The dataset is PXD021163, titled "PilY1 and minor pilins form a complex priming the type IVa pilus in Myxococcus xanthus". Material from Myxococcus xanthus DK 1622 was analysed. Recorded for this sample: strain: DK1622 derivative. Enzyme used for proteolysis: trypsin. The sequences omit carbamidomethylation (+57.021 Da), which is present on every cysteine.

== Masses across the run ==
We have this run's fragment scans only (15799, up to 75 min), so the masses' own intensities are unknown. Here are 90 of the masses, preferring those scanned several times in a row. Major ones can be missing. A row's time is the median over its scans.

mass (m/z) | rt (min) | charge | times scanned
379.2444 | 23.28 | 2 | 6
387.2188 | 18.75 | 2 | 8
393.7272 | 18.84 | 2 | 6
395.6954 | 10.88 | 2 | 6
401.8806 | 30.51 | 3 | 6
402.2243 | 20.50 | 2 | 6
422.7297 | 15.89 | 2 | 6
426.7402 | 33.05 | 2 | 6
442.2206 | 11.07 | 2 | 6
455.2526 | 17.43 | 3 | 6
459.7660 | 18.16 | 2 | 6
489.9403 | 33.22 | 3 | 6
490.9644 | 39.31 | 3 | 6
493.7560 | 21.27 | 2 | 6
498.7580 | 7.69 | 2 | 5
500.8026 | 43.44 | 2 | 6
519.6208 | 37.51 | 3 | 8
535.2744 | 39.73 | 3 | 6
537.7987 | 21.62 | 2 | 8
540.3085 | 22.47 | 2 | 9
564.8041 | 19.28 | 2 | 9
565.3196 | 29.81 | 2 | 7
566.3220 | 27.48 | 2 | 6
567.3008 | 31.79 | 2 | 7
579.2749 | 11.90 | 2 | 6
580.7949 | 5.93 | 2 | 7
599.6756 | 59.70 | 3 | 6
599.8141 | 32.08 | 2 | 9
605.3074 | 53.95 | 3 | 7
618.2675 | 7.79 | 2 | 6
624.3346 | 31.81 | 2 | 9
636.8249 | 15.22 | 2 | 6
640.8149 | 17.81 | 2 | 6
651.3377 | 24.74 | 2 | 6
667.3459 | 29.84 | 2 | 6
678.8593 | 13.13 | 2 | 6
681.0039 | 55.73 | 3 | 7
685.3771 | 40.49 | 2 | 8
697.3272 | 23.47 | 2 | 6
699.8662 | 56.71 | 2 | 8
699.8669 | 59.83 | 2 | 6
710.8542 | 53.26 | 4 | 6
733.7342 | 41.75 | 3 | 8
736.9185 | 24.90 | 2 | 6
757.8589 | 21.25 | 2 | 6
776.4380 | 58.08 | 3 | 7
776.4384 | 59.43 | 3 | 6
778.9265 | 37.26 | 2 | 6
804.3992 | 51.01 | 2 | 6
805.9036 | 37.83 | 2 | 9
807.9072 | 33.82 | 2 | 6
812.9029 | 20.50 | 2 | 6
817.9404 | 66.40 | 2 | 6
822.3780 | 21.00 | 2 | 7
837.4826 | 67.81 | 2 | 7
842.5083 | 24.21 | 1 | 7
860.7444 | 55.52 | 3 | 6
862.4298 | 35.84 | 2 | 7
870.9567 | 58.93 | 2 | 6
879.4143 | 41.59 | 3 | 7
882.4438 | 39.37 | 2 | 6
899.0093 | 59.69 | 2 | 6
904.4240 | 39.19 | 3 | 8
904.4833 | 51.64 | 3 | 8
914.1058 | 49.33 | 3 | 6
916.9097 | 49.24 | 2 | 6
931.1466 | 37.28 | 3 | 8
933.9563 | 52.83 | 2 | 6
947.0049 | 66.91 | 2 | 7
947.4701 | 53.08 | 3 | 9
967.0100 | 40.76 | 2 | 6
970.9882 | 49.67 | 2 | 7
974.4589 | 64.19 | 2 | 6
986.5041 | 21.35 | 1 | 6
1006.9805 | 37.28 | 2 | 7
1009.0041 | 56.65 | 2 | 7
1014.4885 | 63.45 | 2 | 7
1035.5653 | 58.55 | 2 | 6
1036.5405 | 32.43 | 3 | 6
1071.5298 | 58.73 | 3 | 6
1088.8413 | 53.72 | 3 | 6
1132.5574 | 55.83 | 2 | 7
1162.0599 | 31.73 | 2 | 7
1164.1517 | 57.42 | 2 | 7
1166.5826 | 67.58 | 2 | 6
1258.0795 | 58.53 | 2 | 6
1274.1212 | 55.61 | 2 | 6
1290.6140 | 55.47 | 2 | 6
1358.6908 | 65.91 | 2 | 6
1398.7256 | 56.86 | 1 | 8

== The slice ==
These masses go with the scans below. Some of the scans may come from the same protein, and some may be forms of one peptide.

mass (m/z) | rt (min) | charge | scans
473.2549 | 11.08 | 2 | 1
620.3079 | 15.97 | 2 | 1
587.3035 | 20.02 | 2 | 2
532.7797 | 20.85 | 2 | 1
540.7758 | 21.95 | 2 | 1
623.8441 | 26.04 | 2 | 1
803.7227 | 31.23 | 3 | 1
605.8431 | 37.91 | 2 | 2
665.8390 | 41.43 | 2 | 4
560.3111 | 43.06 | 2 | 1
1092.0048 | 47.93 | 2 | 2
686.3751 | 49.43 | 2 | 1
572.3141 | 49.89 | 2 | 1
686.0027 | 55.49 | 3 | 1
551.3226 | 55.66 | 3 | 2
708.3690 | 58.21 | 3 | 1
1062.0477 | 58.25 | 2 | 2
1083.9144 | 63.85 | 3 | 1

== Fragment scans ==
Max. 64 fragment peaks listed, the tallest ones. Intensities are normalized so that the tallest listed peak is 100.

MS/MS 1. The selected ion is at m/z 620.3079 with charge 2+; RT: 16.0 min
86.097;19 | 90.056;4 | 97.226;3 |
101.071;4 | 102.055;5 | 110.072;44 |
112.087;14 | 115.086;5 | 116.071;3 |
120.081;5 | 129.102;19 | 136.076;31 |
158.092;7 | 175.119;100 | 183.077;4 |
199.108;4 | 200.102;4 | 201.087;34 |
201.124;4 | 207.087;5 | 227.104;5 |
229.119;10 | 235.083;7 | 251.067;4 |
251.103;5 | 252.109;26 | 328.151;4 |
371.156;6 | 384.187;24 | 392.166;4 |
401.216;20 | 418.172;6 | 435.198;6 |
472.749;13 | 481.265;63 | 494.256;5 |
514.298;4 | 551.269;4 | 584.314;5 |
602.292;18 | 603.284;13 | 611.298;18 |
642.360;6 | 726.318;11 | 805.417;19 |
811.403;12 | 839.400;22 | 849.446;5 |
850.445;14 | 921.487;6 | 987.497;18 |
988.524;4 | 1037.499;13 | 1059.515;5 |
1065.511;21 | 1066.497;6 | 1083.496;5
Fragment assignments: y1 +R = 175.119, y3 +PE = 401.216, y4 +I = 514.298, y5 +Q = 642.360, y6 +Y = 805.417, y7 2+ +R = 481.265, b3 +YDR = 435.198, b5 +YQ = 726.318, b6 +I = 839.400, b8 +PE = 1065.511, y1-NH3 = 158.092, y3-NH3 = 384.187, y7-NH3 2+ = 472.749, y8-NH3 = 1059.515, b3-NH3 = 418.172, a2 = 251.103, a8 = 1037.499, precursor-H2O 2+ = 611.298, int(PE-CO) = 199.108, int(PE) = 227.104, immonium L/I = 86.097, immonium Q = 101.071, immonium E = 102.055, immonium R-NH3 = 112.087, immonium Y = 136.076
Rank 1: YDRYQIPER, probability 99%
Source protein: TonB dependent receptor (MXAN_4559, Q1D3P6)

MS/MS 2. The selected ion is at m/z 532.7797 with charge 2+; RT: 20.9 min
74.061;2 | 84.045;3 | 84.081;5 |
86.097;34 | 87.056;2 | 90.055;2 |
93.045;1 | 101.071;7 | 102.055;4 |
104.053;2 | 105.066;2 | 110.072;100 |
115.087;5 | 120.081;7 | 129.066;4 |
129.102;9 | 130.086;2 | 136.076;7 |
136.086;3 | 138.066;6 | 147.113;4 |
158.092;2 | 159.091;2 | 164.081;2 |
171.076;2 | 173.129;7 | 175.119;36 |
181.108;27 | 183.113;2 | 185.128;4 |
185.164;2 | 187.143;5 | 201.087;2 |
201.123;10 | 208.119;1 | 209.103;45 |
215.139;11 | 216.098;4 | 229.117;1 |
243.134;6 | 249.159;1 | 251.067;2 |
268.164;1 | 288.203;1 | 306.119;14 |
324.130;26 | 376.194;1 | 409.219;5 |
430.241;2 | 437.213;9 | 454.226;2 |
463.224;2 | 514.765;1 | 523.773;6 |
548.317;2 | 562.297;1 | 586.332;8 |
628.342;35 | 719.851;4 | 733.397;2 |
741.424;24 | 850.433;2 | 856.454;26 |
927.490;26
Fragment assignments: y1 +R = 175.119, y6 = 628.342, y7 +L = 741.424, y8 +D = 856.454, y9 +A = 927.490, b2 +HA = 209.103, b3 +D = 324.130, b4 +L = 437.213, y1-NH3 = 158.092, b3-H2O = 306.119, a2 = 181.108, a4 = 409.219, precursor-H2O 2+ = 523.773, int(LA) = 185.128, int(DL-CO) = 201.123, int(DL) = 229.117, int(LPG) = 268.164, int(PGLAD) = 454.226, immonium L/I = 86.097, immonium H = 110.072
Rank 1: HADLPGLADR, probability 99%
Source protein: Phosphatase, Ppx/GppA family (MXAN_6322, Q1CYS6)
Looks chimeric with: GASDFGVGTPR, 2+, precursor 532.26. Ions: b2 = 129.066, b3 = 216.098, y4 = 430.241, y6 = 586.332, y7 = 733.397

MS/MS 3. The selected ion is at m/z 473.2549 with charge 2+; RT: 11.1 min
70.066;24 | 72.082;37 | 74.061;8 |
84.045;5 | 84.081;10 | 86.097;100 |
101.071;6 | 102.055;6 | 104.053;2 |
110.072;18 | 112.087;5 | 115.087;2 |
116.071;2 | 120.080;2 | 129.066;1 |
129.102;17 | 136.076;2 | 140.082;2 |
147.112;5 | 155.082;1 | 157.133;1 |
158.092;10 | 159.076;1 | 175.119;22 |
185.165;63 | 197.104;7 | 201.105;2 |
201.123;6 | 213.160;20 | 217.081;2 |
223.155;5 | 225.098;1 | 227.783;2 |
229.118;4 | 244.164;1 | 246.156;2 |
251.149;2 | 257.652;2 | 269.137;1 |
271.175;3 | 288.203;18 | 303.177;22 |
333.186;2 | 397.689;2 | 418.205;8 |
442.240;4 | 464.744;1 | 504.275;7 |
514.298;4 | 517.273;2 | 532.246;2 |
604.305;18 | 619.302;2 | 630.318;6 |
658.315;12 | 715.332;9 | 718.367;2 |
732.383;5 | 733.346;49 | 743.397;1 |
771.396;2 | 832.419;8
Fragment assignments: y1 +R = 175.119, y2 +L = 288.203, y4 +SE = 504.275, y5 +D = 619.302, y6 +L = 732.383, b4 = 442.240, b6 +SE = 658.315, b7 +L = 771.396, y1-NH3 = 158.092, y2-NH3 = 271.175, b2-NH3 = 197.104, a6 = 630.318, a7 = 743.397, precursor-NH3 2+ = 464.744, immonium E-H2O = 84.045, immonium L/I = 86.097, immonium E = 102.055, immonium R-NH3 = 112.087
Rank 1: GRLDSELR, probability 35%; or VIDASGDIR, probability 15%
Source protein: Keratin, type II cytoskeletal 5 (KRT5, P13647, Homo sapiens) (or a close relative), a common contaminant, if the peptide is right

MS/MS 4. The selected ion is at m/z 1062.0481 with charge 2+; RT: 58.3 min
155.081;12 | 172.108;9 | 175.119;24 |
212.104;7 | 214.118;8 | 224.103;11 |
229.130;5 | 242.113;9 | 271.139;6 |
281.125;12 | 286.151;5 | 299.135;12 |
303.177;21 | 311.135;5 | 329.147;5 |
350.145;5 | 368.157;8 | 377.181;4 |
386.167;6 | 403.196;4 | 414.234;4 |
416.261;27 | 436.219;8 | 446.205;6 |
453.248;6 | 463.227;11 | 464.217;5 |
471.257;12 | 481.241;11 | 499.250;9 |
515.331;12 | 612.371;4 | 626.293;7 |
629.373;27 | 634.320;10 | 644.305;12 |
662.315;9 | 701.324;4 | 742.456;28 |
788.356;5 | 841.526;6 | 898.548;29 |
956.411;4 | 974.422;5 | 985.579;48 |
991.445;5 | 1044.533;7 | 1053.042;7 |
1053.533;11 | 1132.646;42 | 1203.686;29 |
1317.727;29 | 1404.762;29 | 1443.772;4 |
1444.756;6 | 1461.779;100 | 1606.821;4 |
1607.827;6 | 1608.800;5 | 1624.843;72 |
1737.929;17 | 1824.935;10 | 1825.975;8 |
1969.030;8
Fragment assignments: y1 +R = 175.119, y2 +Q = 303.177, y3 +I = 416.261, y4 +V = 515.331, y5 +N = 629.373, y6 +I = 742.456, y7 +V = 841.526, y8 +G = 898.548, y9 +S = 985.579, y10 +F = 1132.646, y11 +A = 1203.686, y12 +N = 1317.727, y13 +S = 1404.762, y14 +G = 1461.779, y15 +Y = 1624.843, y16 +L = 1737.929, y19 +GSS = 1969.030, b2 +GP = 155.081, b3 +G = 212.104, b4 +S = 299.135, b5 +S = 386.167, b6 +L = 499.250, b7 +Y = 662.315, b11 = 991.445, y2-NH3 = 286.151, y14-H2O = 1443.772, y14-NH3 = 1444.756, y15-H2O = 1606.821, y15-NH3 = 1607.827, b4-H2O = 281.125, b5-H2O = 368.157, b6-H2O = 481.241, b7-H2O = 644.305, b8-H2O = 701.324, b9-H2O = 788.356, b11-NH3 = 974.422, a4 = 271.139, a6 = 471.257, a7 = 634.320, precursor-H2O 2+ = 1053.042, precursor-NH3 2+ = 1053.533, int(NV) = 214.118, int(PGS-H2O) = 224.103, int(PGS) = 242.113, int(PGSS) = 329.147
Rank 1: GPGSSLYGSNAFSGVINVIQR, probability 99%
Source protein: TonB dependent receptor (MXAN_4559, Q1D3P6)

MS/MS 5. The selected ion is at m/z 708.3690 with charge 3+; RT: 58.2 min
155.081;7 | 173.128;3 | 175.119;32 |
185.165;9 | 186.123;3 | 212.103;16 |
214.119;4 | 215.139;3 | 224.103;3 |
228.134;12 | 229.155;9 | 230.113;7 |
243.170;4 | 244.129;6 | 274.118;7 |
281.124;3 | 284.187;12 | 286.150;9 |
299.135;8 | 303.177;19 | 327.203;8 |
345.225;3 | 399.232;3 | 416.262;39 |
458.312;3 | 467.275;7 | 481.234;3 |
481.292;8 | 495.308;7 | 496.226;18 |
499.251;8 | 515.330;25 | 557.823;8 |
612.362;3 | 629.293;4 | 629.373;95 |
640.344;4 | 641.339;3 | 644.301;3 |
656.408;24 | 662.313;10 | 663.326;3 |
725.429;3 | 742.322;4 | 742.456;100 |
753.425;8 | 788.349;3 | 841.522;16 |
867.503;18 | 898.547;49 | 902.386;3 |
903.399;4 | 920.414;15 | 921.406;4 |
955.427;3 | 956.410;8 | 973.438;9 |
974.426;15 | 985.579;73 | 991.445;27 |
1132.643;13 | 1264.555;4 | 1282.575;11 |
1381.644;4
Same neutral mass as scan 4, in a different charge state and at about the same time. Recurring here: that scan's y3, y4, y5, y6, y7, y8, y9 and y10.
Fragment assignments: y1 +R = 175.119, y2 +Q = 303.177, y3 +I = 416.262, y4 +V = 515.330, y5 +N = 629.373, y6 +I = 742.456, y7 +V = 841.522, y8 +G = 898.547, y9 +S = 985.579, y10 +F = 1132.643, b2 +GP = 155.081, b3 +G = 212.103, b4 +S = 299.135, b6 +SL = 499.251, b7 +Y = 662.313, b10 +GSN = 920.414, b11 +A = 991.445, b14 +FSG = 1282.575, b15 +V = 1381.644, y2-NH3 = 286.150, y3-NH3 = 399.232, y6-NH3 = 725.429, y10-H2O 2+ = 557.823, b4-H2O = 281.124, b7-H2O = 644.301, b11-H2O = 973.438, b11-NH3 = 974.426, b14-H2O = 1264.555, int(NV-CO) = 186.123, int(NV) = 214.119, int(IN) = 228.134, int(SGV) = 244.129, int(VIN) = 327.203
Rank 1: GPGSSLYGSNAFSGVINVIQR, probability 99%
Source protein: TonB dependent receptor (MXAN_4559, Q1D3P6)

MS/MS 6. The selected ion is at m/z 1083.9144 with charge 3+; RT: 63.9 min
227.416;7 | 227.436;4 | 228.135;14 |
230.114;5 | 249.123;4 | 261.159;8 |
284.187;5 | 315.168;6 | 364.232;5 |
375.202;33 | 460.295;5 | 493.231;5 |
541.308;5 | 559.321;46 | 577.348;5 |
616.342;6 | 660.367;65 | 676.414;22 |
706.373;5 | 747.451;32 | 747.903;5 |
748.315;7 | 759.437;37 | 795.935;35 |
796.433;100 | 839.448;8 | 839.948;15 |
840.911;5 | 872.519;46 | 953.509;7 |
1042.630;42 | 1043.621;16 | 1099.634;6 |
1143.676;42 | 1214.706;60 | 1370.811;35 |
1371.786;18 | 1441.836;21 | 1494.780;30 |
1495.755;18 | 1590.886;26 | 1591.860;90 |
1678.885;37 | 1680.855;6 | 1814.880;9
Fragment assignments: y5 = 559.321, y6 +T = 660.367, y7 +V = 759.437, y8 +L = 872.519, y10 +GI = 1042.630, y11 +T = 1143.676, y12 +A = 1214.706, y14 +GV = 1370.811, y15 +A = 1441.836, b3 +LLH = 364.232, b5 +VN = 577.348, b6 +V = 676.414, b7 +A = 747.451, b14 = 1494.780, b15 +W = 1680.855, b15 2+ = 840.911, y5-H2O = 541.308, b11-H2O = 1099.634, int(AGV) = 228.135, int(ATG) = 230.114, int(TF) = 249.123
Rank 1: LLHVNVAPATTFDDWQAGVATGILVTPSVTR, probability 99%
Source protein: Ig domain protein (MXAN_5098, Q1D271)

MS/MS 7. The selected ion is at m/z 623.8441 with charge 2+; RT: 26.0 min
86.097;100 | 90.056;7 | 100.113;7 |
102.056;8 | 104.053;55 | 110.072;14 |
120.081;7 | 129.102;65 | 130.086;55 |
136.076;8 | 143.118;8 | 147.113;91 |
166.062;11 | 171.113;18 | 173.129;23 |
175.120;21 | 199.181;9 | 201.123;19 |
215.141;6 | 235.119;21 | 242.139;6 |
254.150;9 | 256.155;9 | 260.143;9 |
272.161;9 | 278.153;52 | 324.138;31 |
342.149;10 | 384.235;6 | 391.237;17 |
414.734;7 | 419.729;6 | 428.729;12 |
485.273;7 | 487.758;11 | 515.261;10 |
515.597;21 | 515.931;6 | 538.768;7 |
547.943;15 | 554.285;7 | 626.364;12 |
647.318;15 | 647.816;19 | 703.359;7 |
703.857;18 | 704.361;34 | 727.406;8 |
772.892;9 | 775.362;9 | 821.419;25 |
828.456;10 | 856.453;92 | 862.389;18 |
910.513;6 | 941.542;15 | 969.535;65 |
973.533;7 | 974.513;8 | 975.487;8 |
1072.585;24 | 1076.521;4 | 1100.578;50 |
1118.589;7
Fragment assignments: y1 +K = 147.113, y2 +M = 278.153, y3 +L = 391.237, b3 +INR = 384.235, b5 +LE = 626.364, b6 +T = 727.406, b7 +E = 856.453, b7 2+ = 428.729, b8 +L = 969.535, b8 2+ = 485.273, b9 +M = 1100.578, y1-H2O = 129.102, y1-NH3 = 130.086, y2-H2O = 260.143, b7-H2O 2+ = 419.729, a7 = 828.456, a8 = 941.542, a9 = 1072.585, immonium L/I = 86.097, immonium E = 102.056, immonium M = 104.053
Rank 1: INRLETELMK, probability 99%
Source protein: Peptidase, M16 (Pitrilysin) family (MXAN_1623, Q1DBU8)

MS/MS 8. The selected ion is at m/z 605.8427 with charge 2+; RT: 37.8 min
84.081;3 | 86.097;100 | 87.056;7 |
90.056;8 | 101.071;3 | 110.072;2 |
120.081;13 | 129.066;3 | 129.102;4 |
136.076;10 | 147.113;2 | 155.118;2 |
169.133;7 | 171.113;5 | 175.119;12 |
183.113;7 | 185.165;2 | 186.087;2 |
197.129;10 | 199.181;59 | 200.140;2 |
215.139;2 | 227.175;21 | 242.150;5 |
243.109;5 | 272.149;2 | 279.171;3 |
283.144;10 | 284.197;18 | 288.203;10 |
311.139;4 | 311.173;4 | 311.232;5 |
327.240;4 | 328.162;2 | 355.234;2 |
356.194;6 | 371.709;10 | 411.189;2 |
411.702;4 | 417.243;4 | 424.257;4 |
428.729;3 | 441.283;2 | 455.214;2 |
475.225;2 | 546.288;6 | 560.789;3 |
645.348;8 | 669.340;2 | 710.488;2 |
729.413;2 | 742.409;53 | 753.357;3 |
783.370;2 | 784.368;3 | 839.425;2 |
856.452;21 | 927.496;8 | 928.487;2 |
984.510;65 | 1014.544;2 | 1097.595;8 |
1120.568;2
Fragment assignments: y1 +R = 175.119, y2 +L = 288.203, y3 +E = 417.243, y4 +E = 546.288, y6 +PV = 742.409, y6 2+ = 371.709, y7 +N = 856.452, y7 2+ = 428.729, y8 +A = 927.496, y9 +G = 984.510, y10 +L = 1097.595, b2 +IL = 227.175, b3 +G = 284.197, b4 +A = 355.234, y7-NH3 = 839.425, a2 = 199.181, a4 = 327.240, int(GA-CO) = 101.071, int(GA) = 129.066, int(PV-CO) = 169.133, int(LG) = 171.113, int(AN) = 186.087, int(PV) = 197.129, int(LGA) = 242.150, int(GAN) = 243.109, int(NPV) = 311.173, int(LGAN) = 356.194, int(PVEE) = 455.214, immonium L/I = 86.097, immonium N = 87.056
Rank 1: ILGANPVEELR, probability 99%
Source protein: DUF350 domain-containing protein (MXAN_5966, Q1CZS2)

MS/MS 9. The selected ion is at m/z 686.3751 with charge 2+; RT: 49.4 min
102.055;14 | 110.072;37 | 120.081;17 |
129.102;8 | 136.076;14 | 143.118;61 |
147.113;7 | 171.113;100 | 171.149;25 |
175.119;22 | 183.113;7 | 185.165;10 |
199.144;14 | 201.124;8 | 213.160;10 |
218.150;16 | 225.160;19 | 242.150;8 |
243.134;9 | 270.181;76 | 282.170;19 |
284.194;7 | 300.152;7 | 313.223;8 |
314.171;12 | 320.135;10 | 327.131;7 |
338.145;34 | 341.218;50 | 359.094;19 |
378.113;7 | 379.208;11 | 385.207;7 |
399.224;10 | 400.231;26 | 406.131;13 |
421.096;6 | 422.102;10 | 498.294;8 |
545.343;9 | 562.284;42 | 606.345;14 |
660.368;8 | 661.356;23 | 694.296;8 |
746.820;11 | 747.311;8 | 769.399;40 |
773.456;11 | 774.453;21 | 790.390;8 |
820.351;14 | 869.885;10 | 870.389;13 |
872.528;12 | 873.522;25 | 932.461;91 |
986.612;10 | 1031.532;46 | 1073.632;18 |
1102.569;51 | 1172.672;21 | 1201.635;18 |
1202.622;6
Fragment assignments: y1 +R = 175.119, y3 +GF = 379.208, y6 +YNI = 769.399, y6 2+ = 385.207, y7 +Y = 932.461, y8 +V = 1031.532, y9 +A = 1102.569, y10 +V = 1201.635, b2 +AV = 171.113, b3 +V = 270.181, b4 +A = 341.218, a2 = 143.118, a4 = 313.223, int(VV-CO) = 171.149, int(VV) = 199.144, immonium F = 120.081, immonium Y = 136.076
Rank 1: AVVAVYYNIGFR, probability 99%
Source protein: Peptidase, M16 (Pitrilysin) family (MXAN_1623, Q1DBU8)
Looks chimeric with: EAHPGMAFVDGDAHGFVVLEVGGTEAK, 4+, precursor 685.83. Ions: y1 = 147.113, y2 = 218.150, b3 = 338.145, y6 = 562.284, y7 = 661.356, b7 = 694.296, y8 = 790.390

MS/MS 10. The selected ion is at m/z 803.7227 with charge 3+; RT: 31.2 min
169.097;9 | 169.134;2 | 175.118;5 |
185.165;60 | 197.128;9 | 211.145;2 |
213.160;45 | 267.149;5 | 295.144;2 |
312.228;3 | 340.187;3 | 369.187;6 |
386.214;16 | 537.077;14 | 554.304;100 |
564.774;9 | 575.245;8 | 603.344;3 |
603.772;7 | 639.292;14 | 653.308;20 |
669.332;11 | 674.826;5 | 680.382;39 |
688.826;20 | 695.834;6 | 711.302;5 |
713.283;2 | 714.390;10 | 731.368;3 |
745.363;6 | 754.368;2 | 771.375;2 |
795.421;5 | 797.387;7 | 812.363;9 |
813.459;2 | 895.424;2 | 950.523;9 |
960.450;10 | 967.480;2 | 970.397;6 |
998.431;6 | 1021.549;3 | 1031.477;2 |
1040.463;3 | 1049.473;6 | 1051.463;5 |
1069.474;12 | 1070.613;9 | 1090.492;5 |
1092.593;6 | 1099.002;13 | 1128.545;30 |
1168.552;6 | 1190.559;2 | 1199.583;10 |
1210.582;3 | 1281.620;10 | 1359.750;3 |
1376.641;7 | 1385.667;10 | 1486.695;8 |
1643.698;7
Fragment assignments: y1 +R = 175.118, y4 +PGG = 386.214, y6 +PA = 554.304, y7 +D = 669.332, y8 +Q = 797.387, y9 +Y = 960.450, y10 +A = 1031.477, y11 +P = 1128.545, y11 2+ = 564.774, y12 +A = 1199.583, y13 +W = 1385.667, y14 +T = 1486.695, y20 2+ = 1049.473, y21 2+ +V = 1099.002, b2 +IV = 213.160, b3 +V = 312.228, b11 = 1210.582, b12 +A = 1281.620, y4-NH3 = 369.187, y20-H2O 2+ = 1040.463, y21-NH3 2+ = 1090.492, a2 = 185.165, int(AP) = 169.097, int(PAYQD) = 575.245
Rank 1: IVVSSDNAHTWAPAYQDPAPGGR, probability 99%
Source protein: Ig domain protein (MXAN_5098, Q1D271)

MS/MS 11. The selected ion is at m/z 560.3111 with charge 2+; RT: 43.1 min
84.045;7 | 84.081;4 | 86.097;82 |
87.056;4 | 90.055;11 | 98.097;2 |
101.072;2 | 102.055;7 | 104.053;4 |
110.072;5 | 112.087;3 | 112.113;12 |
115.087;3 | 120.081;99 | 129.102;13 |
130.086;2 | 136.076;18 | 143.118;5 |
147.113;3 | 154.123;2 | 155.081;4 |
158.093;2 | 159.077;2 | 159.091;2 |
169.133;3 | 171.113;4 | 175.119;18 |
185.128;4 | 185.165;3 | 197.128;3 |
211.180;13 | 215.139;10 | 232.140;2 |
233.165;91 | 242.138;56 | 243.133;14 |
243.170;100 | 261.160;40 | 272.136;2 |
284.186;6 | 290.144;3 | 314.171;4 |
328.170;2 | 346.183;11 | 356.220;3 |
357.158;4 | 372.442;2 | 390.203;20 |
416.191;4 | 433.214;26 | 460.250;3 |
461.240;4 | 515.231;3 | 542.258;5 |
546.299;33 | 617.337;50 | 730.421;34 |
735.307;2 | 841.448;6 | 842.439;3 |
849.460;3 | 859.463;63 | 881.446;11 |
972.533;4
Fragment assignments: y1 +R = 175.119, y3 +GN = 346.183, y4 +S = 433.214, y5 +L = 546.299, y6 +A = 617.337, y7 +L = 730.421, y8 +E = 859.463, b2 +FL = 261.160, b3 +E = 390.203, y1-NH3 = 158.093, y2-NH3 = 272.136, y3-H2O = 328.170, y4-NH3 = 416.191, y8-H2O = 841.448, y8-NH3 = 842.439, a2 = 233.165, int(LA) = 185.128, int(LE-CO) = 215.139, int(LE) = 243.133, int(ELA) = 314.171, int(LEL) = 356.220, immonium E-H2O = 84.045, immonium L/I = 86.097, immonium N = 87.056, immonium E = 102.055, immonium R-NH3 = 112.087, immonium F = 120.081
Rank 1: FLELALSGNR, probability 99%
Source protein: Ig domain protein (MXAN_5098, Q1D271)

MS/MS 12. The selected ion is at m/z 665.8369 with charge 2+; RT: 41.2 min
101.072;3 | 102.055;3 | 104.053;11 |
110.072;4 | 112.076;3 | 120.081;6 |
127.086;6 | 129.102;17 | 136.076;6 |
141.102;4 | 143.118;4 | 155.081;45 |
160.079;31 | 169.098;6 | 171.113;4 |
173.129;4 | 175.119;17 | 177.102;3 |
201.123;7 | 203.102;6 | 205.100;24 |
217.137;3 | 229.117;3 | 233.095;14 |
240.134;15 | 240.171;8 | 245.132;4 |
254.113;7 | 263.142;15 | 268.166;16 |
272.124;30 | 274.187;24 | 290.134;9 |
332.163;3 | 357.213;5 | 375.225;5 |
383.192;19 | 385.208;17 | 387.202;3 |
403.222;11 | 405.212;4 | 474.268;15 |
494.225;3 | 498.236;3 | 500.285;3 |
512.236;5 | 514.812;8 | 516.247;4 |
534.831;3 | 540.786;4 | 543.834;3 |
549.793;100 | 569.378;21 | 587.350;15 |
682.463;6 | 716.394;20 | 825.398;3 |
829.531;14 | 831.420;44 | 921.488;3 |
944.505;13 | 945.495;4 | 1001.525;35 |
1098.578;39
Fragment assignments: y1 +R = 175.119, y2 +V = 274.187, y4 +AE = 474.268, y5 +L = 587.350, y6 +E = 716.394, y7 +D = 831.420, y8 +I = 944.505, y9 +G = 1001.525, y10 +P = 1098.578, y10 2+ = 549.793, b2 +MT = 233.095, y10-H2O 2+ = 540.786, a2 = 205.100, int(PG-CO) = 127.086, int(GI-CO) = 143.118, int(PG) = 155.081, int(GI) = 171.113, int(ID-CO) = 201.123, int(ID) = 229.117, int(PGI) = 268.166, int(PGID) = 383.192, int(PGIDE) = 512.236, immonium E = 102.055, immonium M = 104.053
Rank 1: MTPGIDELAEVR, probability 99%
Source protein: DUF350 domain-containing protein (MXAN_5966, Q1CZS2)

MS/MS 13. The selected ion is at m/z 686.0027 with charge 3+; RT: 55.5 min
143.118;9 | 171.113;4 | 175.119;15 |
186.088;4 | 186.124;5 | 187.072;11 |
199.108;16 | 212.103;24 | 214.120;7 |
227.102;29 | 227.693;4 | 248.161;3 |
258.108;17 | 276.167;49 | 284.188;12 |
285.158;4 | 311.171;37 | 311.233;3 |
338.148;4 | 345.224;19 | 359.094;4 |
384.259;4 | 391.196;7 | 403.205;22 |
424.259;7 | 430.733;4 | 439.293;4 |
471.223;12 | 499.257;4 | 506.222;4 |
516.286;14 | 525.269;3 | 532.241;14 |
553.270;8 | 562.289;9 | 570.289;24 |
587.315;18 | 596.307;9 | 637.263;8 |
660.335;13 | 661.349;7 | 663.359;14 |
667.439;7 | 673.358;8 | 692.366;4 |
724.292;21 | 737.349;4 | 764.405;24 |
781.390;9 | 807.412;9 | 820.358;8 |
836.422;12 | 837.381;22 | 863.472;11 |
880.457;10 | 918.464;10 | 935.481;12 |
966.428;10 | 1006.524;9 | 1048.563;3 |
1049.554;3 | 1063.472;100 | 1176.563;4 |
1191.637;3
Fragment assignments: y1 +R = 175.119, y2 +T = 276.167, y3 +D = 391.196, y4 +D = 506.222, y5 +M = 637.263, y6 +S = 724.292, y7 +L = 837.381, y8 +E = 966.428, y9 +P = 1063.472, y9 2+ = 532.241, y10 +L = 1176.563, y17 2+ = 935.481, b2 +AD = 187.072, b3 +A = 258.108, b5 +VN = 471.223, b6 +V = 570.289, b8 +PN = 781.390, b9 +V = 880.457, y7-NH3 = 820.358, b6-NH3 = 553.270, int(AV-CO) = 143.118, int(AV) = 171.113, int(VN-CO) = 186.124, int(PE-CO) = 199.108, int(PN) = 212.103, int(VN) = 214.120, int(PE) = 227.102, int(AVN) = 285.158, int(NVP) = 311.171, int(PNVL) = 424.259
Rank 1: ADAVNVPNVLPELSMDDTR, probability 99%
Source protein: TonB dependent receptor (MXAN_4559, Q1D3P6)

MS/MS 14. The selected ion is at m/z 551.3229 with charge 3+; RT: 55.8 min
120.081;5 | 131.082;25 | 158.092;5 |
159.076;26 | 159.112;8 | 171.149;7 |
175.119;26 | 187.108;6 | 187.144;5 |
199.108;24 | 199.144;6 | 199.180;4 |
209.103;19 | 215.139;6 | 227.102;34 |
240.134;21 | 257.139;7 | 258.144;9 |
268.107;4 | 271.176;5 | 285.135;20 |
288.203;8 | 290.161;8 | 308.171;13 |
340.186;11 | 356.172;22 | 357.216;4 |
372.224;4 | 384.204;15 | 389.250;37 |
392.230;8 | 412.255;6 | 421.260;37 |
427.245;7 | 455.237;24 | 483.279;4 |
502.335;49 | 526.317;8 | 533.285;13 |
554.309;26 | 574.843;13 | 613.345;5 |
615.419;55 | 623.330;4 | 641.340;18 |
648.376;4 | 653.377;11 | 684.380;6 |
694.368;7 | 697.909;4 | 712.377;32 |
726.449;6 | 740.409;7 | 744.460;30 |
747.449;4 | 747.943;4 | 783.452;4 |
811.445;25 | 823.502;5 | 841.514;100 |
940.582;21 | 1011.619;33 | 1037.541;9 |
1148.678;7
Fragment assignments: y1 +R = 175.119, y2 +L = 288.203, y3 +T = 389.250, y4 +L = 502.335, y5 +L = 615.419, y6 +E = 744.460, y7 +P = 841.514, y7 2+ = 421.260, y8 +V = 940.582, y9 +A = 1011.619, y10 +H = 1148.678, y10 2+ = 574.843, y11 2+ +F = 648.376, y12 2+ +V = 697.909, y13 2+ +V = 747.449, b2 +AS = 159.076, b3 +V = 258.144, b4 +V = 357.216, b6 +FH = 641.340, b7 +A = 712.377, b8 +V = 811.445, b10 +PE = 1037.541, y1-NH3 = 158.092, y2-NH3 = 271.176, y3-NH3 = 372.224, y6-H2O = 726.449, y7-H2O = 823.502, y7-H2O 2+ = 412.255, b3-H2O = 240.134, b6-H2O = 623.330, b7-H2O = 694.368, a2 = 131.082, a6 = 613.345, a7 = 684.380, a8 = 783.452, int(SV-CO) = 159.112, int(VV-CO) = 171.149, int(SV) = 187.108, int(LT-CO) = 187.144, int(PE-CO) = 199.108, int(VV) = 199.144, int(HA) = 209.103, int(LT) = 215.139, int(PE) = 227.102, int(FH-CO) = 257.139, int(FH) = 285.135, int(HAV) = 308.171, int(PEL) = 340.186, int(FHA) = 356.172, int(VFH) = 384.204, int(VFHA) = 455.237, immonium F = 120.081
Rank 1: ASVVFHAVPELLTLR, probability 99%
Source protein: TonB dependent receptor (MXAN_4559, Q1D3P6)

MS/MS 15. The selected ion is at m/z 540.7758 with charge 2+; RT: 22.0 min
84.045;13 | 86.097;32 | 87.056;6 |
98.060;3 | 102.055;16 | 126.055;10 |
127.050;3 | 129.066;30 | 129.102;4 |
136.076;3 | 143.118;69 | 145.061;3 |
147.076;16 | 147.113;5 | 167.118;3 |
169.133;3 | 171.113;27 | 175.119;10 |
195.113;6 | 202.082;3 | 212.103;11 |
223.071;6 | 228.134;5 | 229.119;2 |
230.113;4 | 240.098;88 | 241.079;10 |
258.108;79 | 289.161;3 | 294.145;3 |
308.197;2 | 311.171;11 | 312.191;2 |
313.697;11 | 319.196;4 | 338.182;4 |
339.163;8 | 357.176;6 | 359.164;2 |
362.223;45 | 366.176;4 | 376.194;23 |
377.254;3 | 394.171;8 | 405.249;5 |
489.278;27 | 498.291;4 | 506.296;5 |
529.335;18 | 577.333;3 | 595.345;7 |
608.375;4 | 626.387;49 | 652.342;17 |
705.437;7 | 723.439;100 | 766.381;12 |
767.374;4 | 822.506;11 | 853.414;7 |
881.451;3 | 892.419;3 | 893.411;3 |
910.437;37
Fragment assignments: y1 +R = 175.119, y2 +N = 289.161, y3 +S = 376.194, y4 +L = 489.278, y5 +Y = 652.342, y6 +N = 766.381, y7 +S = 853.414, y8 +G = 910.437, b2 +GL = 171.113, b3 +G = 228.134, y3-NH3 = 359.164, y8-H2O = 892.419, y8-NH3 = 893.411, a2 = 143.118, immonium L/I = 86.097, immonium N = 87.056, immonium Y = 136.076
Rank 1: GLGSNYLSNR, probability 99%
Source protein: TonB dependent receptor (MXAN_4559, Q1D3P6)
Looks chimeric with: EQVPPPLTAK, 2+, precursor 540.31. Ions: y1 = 147.113, b2 = 258.108, y3 = 319.196, b3 = 357.176, y5 = 529.335, y6 = 626.387, y7 = 723.439, y8 = 822.506

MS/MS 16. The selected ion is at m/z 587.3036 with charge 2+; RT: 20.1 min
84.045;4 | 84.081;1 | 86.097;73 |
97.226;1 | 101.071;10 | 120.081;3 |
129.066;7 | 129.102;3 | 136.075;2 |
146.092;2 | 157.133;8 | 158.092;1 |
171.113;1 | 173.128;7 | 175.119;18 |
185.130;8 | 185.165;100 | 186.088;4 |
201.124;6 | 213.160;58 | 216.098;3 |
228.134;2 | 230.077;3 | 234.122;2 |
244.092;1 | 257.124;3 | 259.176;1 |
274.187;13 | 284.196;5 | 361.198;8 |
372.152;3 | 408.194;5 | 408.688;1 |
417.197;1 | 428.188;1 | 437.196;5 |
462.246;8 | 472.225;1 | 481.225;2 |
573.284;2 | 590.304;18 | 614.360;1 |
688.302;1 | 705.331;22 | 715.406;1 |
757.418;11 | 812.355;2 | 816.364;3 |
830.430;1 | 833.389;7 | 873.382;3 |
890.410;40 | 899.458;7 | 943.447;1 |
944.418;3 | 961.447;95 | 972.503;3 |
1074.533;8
Fragment assignments: y1 +R = 175.119, y2 +W = 361.198, y3 +T = 462.246, y4 +Q = 590.304, y5 +D = 705.331, y6 +Q = 833.389, y6 2+ = 417.197, y7 +G = 890.410, y8 +A = 961.447, y8 2+ = 481.225, y9 +L = 1074.533, b2 +VL = 213.160, b3 +A = 284.196, y1-NH3 = 158.092, y5-NH3 = 688.302, y6-NH3 = 816.364, y6-H2O 2+ = 408.194, y6-NH3 2+ = 408.688, y7-NH3 = 873.382, y7-NH3 2+ = 437.196, y8-NH3 = 944.418, y8-H2O 2+ = 472.225, a2 = 185.165, int(AG) = 129.066, int(LA-CO) = 157.133, int(LA) = 185.130, int(GQ) = 186.088, int(QD-CO) = 216.098, int(QD) = 244.092, int(AGQ) = 257.124, int(QDQ) = 372.152, immonium Q-NH3 = 84.045, immonium L/I = 86.097, immonium Q = 101.071
Rank 1: VLAGQDQTWR, probability 99%
Source protein: TonB dependent receptor (MXAN_4559, Q1D3P6)

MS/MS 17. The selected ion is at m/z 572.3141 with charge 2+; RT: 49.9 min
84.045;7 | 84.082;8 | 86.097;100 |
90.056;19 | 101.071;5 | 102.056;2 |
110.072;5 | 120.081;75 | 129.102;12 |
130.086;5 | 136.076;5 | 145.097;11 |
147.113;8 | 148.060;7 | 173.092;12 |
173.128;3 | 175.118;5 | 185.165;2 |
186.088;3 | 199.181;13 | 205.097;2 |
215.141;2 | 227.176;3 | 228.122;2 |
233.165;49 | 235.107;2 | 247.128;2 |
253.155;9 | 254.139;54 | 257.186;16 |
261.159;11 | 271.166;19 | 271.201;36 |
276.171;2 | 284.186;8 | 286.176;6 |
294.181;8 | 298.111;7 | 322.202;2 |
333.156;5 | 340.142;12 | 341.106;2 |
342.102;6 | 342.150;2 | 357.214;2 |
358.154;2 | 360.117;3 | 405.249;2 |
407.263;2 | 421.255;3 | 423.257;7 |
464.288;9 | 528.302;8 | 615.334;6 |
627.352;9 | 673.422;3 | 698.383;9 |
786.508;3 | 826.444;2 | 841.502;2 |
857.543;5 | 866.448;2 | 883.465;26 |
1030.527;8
Fragment assignments: y1 +K = 147.113, y2 +F = 294.181, y3 +L = 407.263, y4 +G = 464.288, y5 +Y = 627.352, y6 +A = 698.383, y7 +Q = 826.444, y8 +G = 883.465, y9 +F = 1030.527, b2 +LF = 261.159, y1-H2O = 129.102, y1-NH3 = 130.086, y2-H2O = 276.171, y8-NH3 = 866.448, a2 = 233.165, int(GQ) = 186.088, int(FG) = 205.097, int(AY) = 235.107, int(FGQ) = 333.156, immonium Q-NH3 = 84.045, immonium K-NH3 = 84.082, immonium L/I = 86.097, immonium Q = 101.071, immonium F = 120.081, immonium Y = 136.076
Rank 1: LFGQAYGLFK, probability 99%
Source protein: TonB dependent receptor (MXAN_4559, Q1D3P6)

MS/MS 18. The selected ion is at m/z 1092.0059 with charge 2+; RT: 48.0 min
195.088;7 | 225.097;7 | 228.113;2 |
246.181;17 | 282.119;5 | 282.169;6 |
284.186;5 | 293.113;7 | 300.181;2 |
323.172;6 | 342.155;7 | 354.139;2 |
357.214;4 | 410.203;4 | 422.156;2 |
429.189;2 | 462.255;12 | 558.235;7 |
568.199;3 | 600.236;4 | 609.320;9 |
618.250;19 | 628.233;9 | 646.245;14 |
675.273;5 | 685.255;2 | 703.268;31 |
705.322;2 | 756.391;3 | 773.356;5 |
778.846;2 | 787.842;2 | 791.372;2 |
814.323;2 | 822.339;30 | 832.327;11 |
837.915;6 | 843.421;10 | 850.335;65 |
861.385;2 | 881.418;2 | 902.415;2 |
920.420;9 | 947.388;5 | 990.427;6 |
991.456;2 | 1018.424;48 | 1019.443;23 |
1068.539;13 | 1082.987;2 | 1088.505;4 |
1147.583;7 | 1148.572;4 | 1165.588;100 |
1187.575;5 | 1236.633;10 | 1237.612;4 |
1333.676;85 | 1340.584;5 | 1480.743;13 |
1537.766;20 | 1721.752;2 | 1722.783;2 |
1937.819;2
Fragment assignments: y2 +VK = 246.181, y4 +SE = 462.255, y5 +F = 609.320, y6 +F = 756.391, y7 +S = 843.421, y9 +PQ = 1068.539, y10 +P = 1165.588, y11 +A = 1236.633, y12 +P = 1333.676, y13 +F = 1480.743, y14 +G = 1537.766, y15 2+ +H = 837.915, b2 +YE = 293.113, b3 +E = 422.156, b5 +SH = 646.245, b6 +G = 703.268, b7 +F = 850.335, b8 +P = 947.388, b9 +A = 1018.424, b12 +PPQ = 1340.584, b14 2+ +SF = 787.842, b15 +F = 1721.752, b15 2+ = 861.385, b17 +SE = 1937.819, y3-H2O = 357.214, y10-H2O = 1147.583, b5-H2O = 628.233, b6-H2O = 685.255, b7-H2O = 832.327, b14-H2O 2+ = 778.846, a5 = 618.250, a6 = 675.273, a7 = 822.339, a9 = 990.427, int(HG) = 195.088, int(SH) = 225.097, int(SHG) = 282.119, int(PPQ) = 323.172, int(HGF) = 342.155, int(ESH) = 354.139, int(PPQS) = 410.203, int(SHGF) = 429.189
Rank 1: YEESHGFPAPPQSFFSEVK, probability 99%
Source protein: TonB dependent receptor (MXAN_4559, Q1D3P6)

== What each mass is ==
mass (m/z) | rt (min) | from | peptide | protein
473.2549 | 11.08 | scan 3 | GRLDSELR (only a guess) | KRT5 of Homo sapiens (or a close relative), a contaminant, if the peptide is right
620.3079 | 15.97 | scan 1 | YDRYQIPER | TonB dependent receptor (Q1D3P6)
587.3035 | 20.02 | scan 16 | VLAGQDQTWR | TonB dependent receptor (Q1D3P6)
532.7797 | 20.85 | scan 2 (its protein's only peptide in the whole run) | HADLPGLADR | Phosphatase, Ppx/GppA family (Q1CYS6) (rests on one peptide)
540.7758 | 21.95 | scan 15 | GLGSNYLSNR | TonB dependent receptor (Q1D3P6)
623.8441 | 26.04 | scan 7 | INRLETELMK | Peptidase, M16 (Pitrilysin) family (Q1DBU8)
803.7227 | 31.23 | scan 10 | IVVSSDNAHTWAPAYQDPAPGGR | Ig domain protein (Q1D271)
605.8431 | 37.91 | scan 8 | ILGANPVEELR | DUF350 domain-containing protein (Q1CZS2)
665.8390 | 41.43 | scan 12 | MTPGIDELAEVR | DUF350 domain-containing protein (Q1CZS2)
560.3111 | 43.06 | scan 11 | FLELALSGNR | Ig domain protein (Q1D271)
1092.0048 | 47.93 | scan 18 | YEESHGFPAPPQSFFSEVK | TonB dependent receptor (Q1D3P6)
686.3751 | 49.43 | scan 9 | AVVAVYYNIGFR | Peptidase, M16 (Pitrilysin) family (Q1DBU8)
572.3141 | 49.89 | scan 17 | LFGQAYGLFK | TonB dependent receptor (Q1D3P6)
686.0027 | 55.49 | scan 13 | ADAVNVPNVLPELSMDDTR | TonB dependent receptor (Q1D3P6)
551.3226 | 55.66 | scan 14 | ASVVFHAVPELLTLR | TonB dependent receptor (Q1D3P6)
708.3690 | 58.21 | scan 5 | GPGSSLYGSNAFSGVINVIQR | TonB dependent receptor (Q1D3P6)
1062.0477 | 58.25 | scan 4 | GPGSSLYGSNAFSGVINVIQR | TonB dependent receptor (Q1D3P6)
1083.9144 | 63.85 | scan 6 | LLHVNVAPATTFDDWQAGVATGILVTPSVTR | Ig domain protein (Q1D271)

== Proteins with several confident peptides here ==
- Scans 1, 4, 5, 13, 14, 15, 16, 17 and 18: 8 peptides of TonB dependent receptor (MXAN_4559, Q1D3P6). These scans cover residues 342-351, 388-408, 426-435, 549-558, 605-623, 649-657, 670-684 and 896-914 of its 917 residues.
- Scans 6, 10 and 11: 3 peptides of Ig domain protein (MXAN_5098, Q1D271). These scans cover residues 181-211, 272-294 and 296-305 of its 739 residues.
- Scans 7 and 9: 2 peptides of Peptidase, M16 (Pitrilysin) family (MXAN_1623, Q1DBU8). These scans cover residues 71-82 and 432-441 of its 478 residues.
- Scans 8 and 12: 2 peptides of DUF350 domain-containing protein (MXAN_5966, Q1CZS2). These scans cover residues 50-60 and 138-149 of its 196 residues.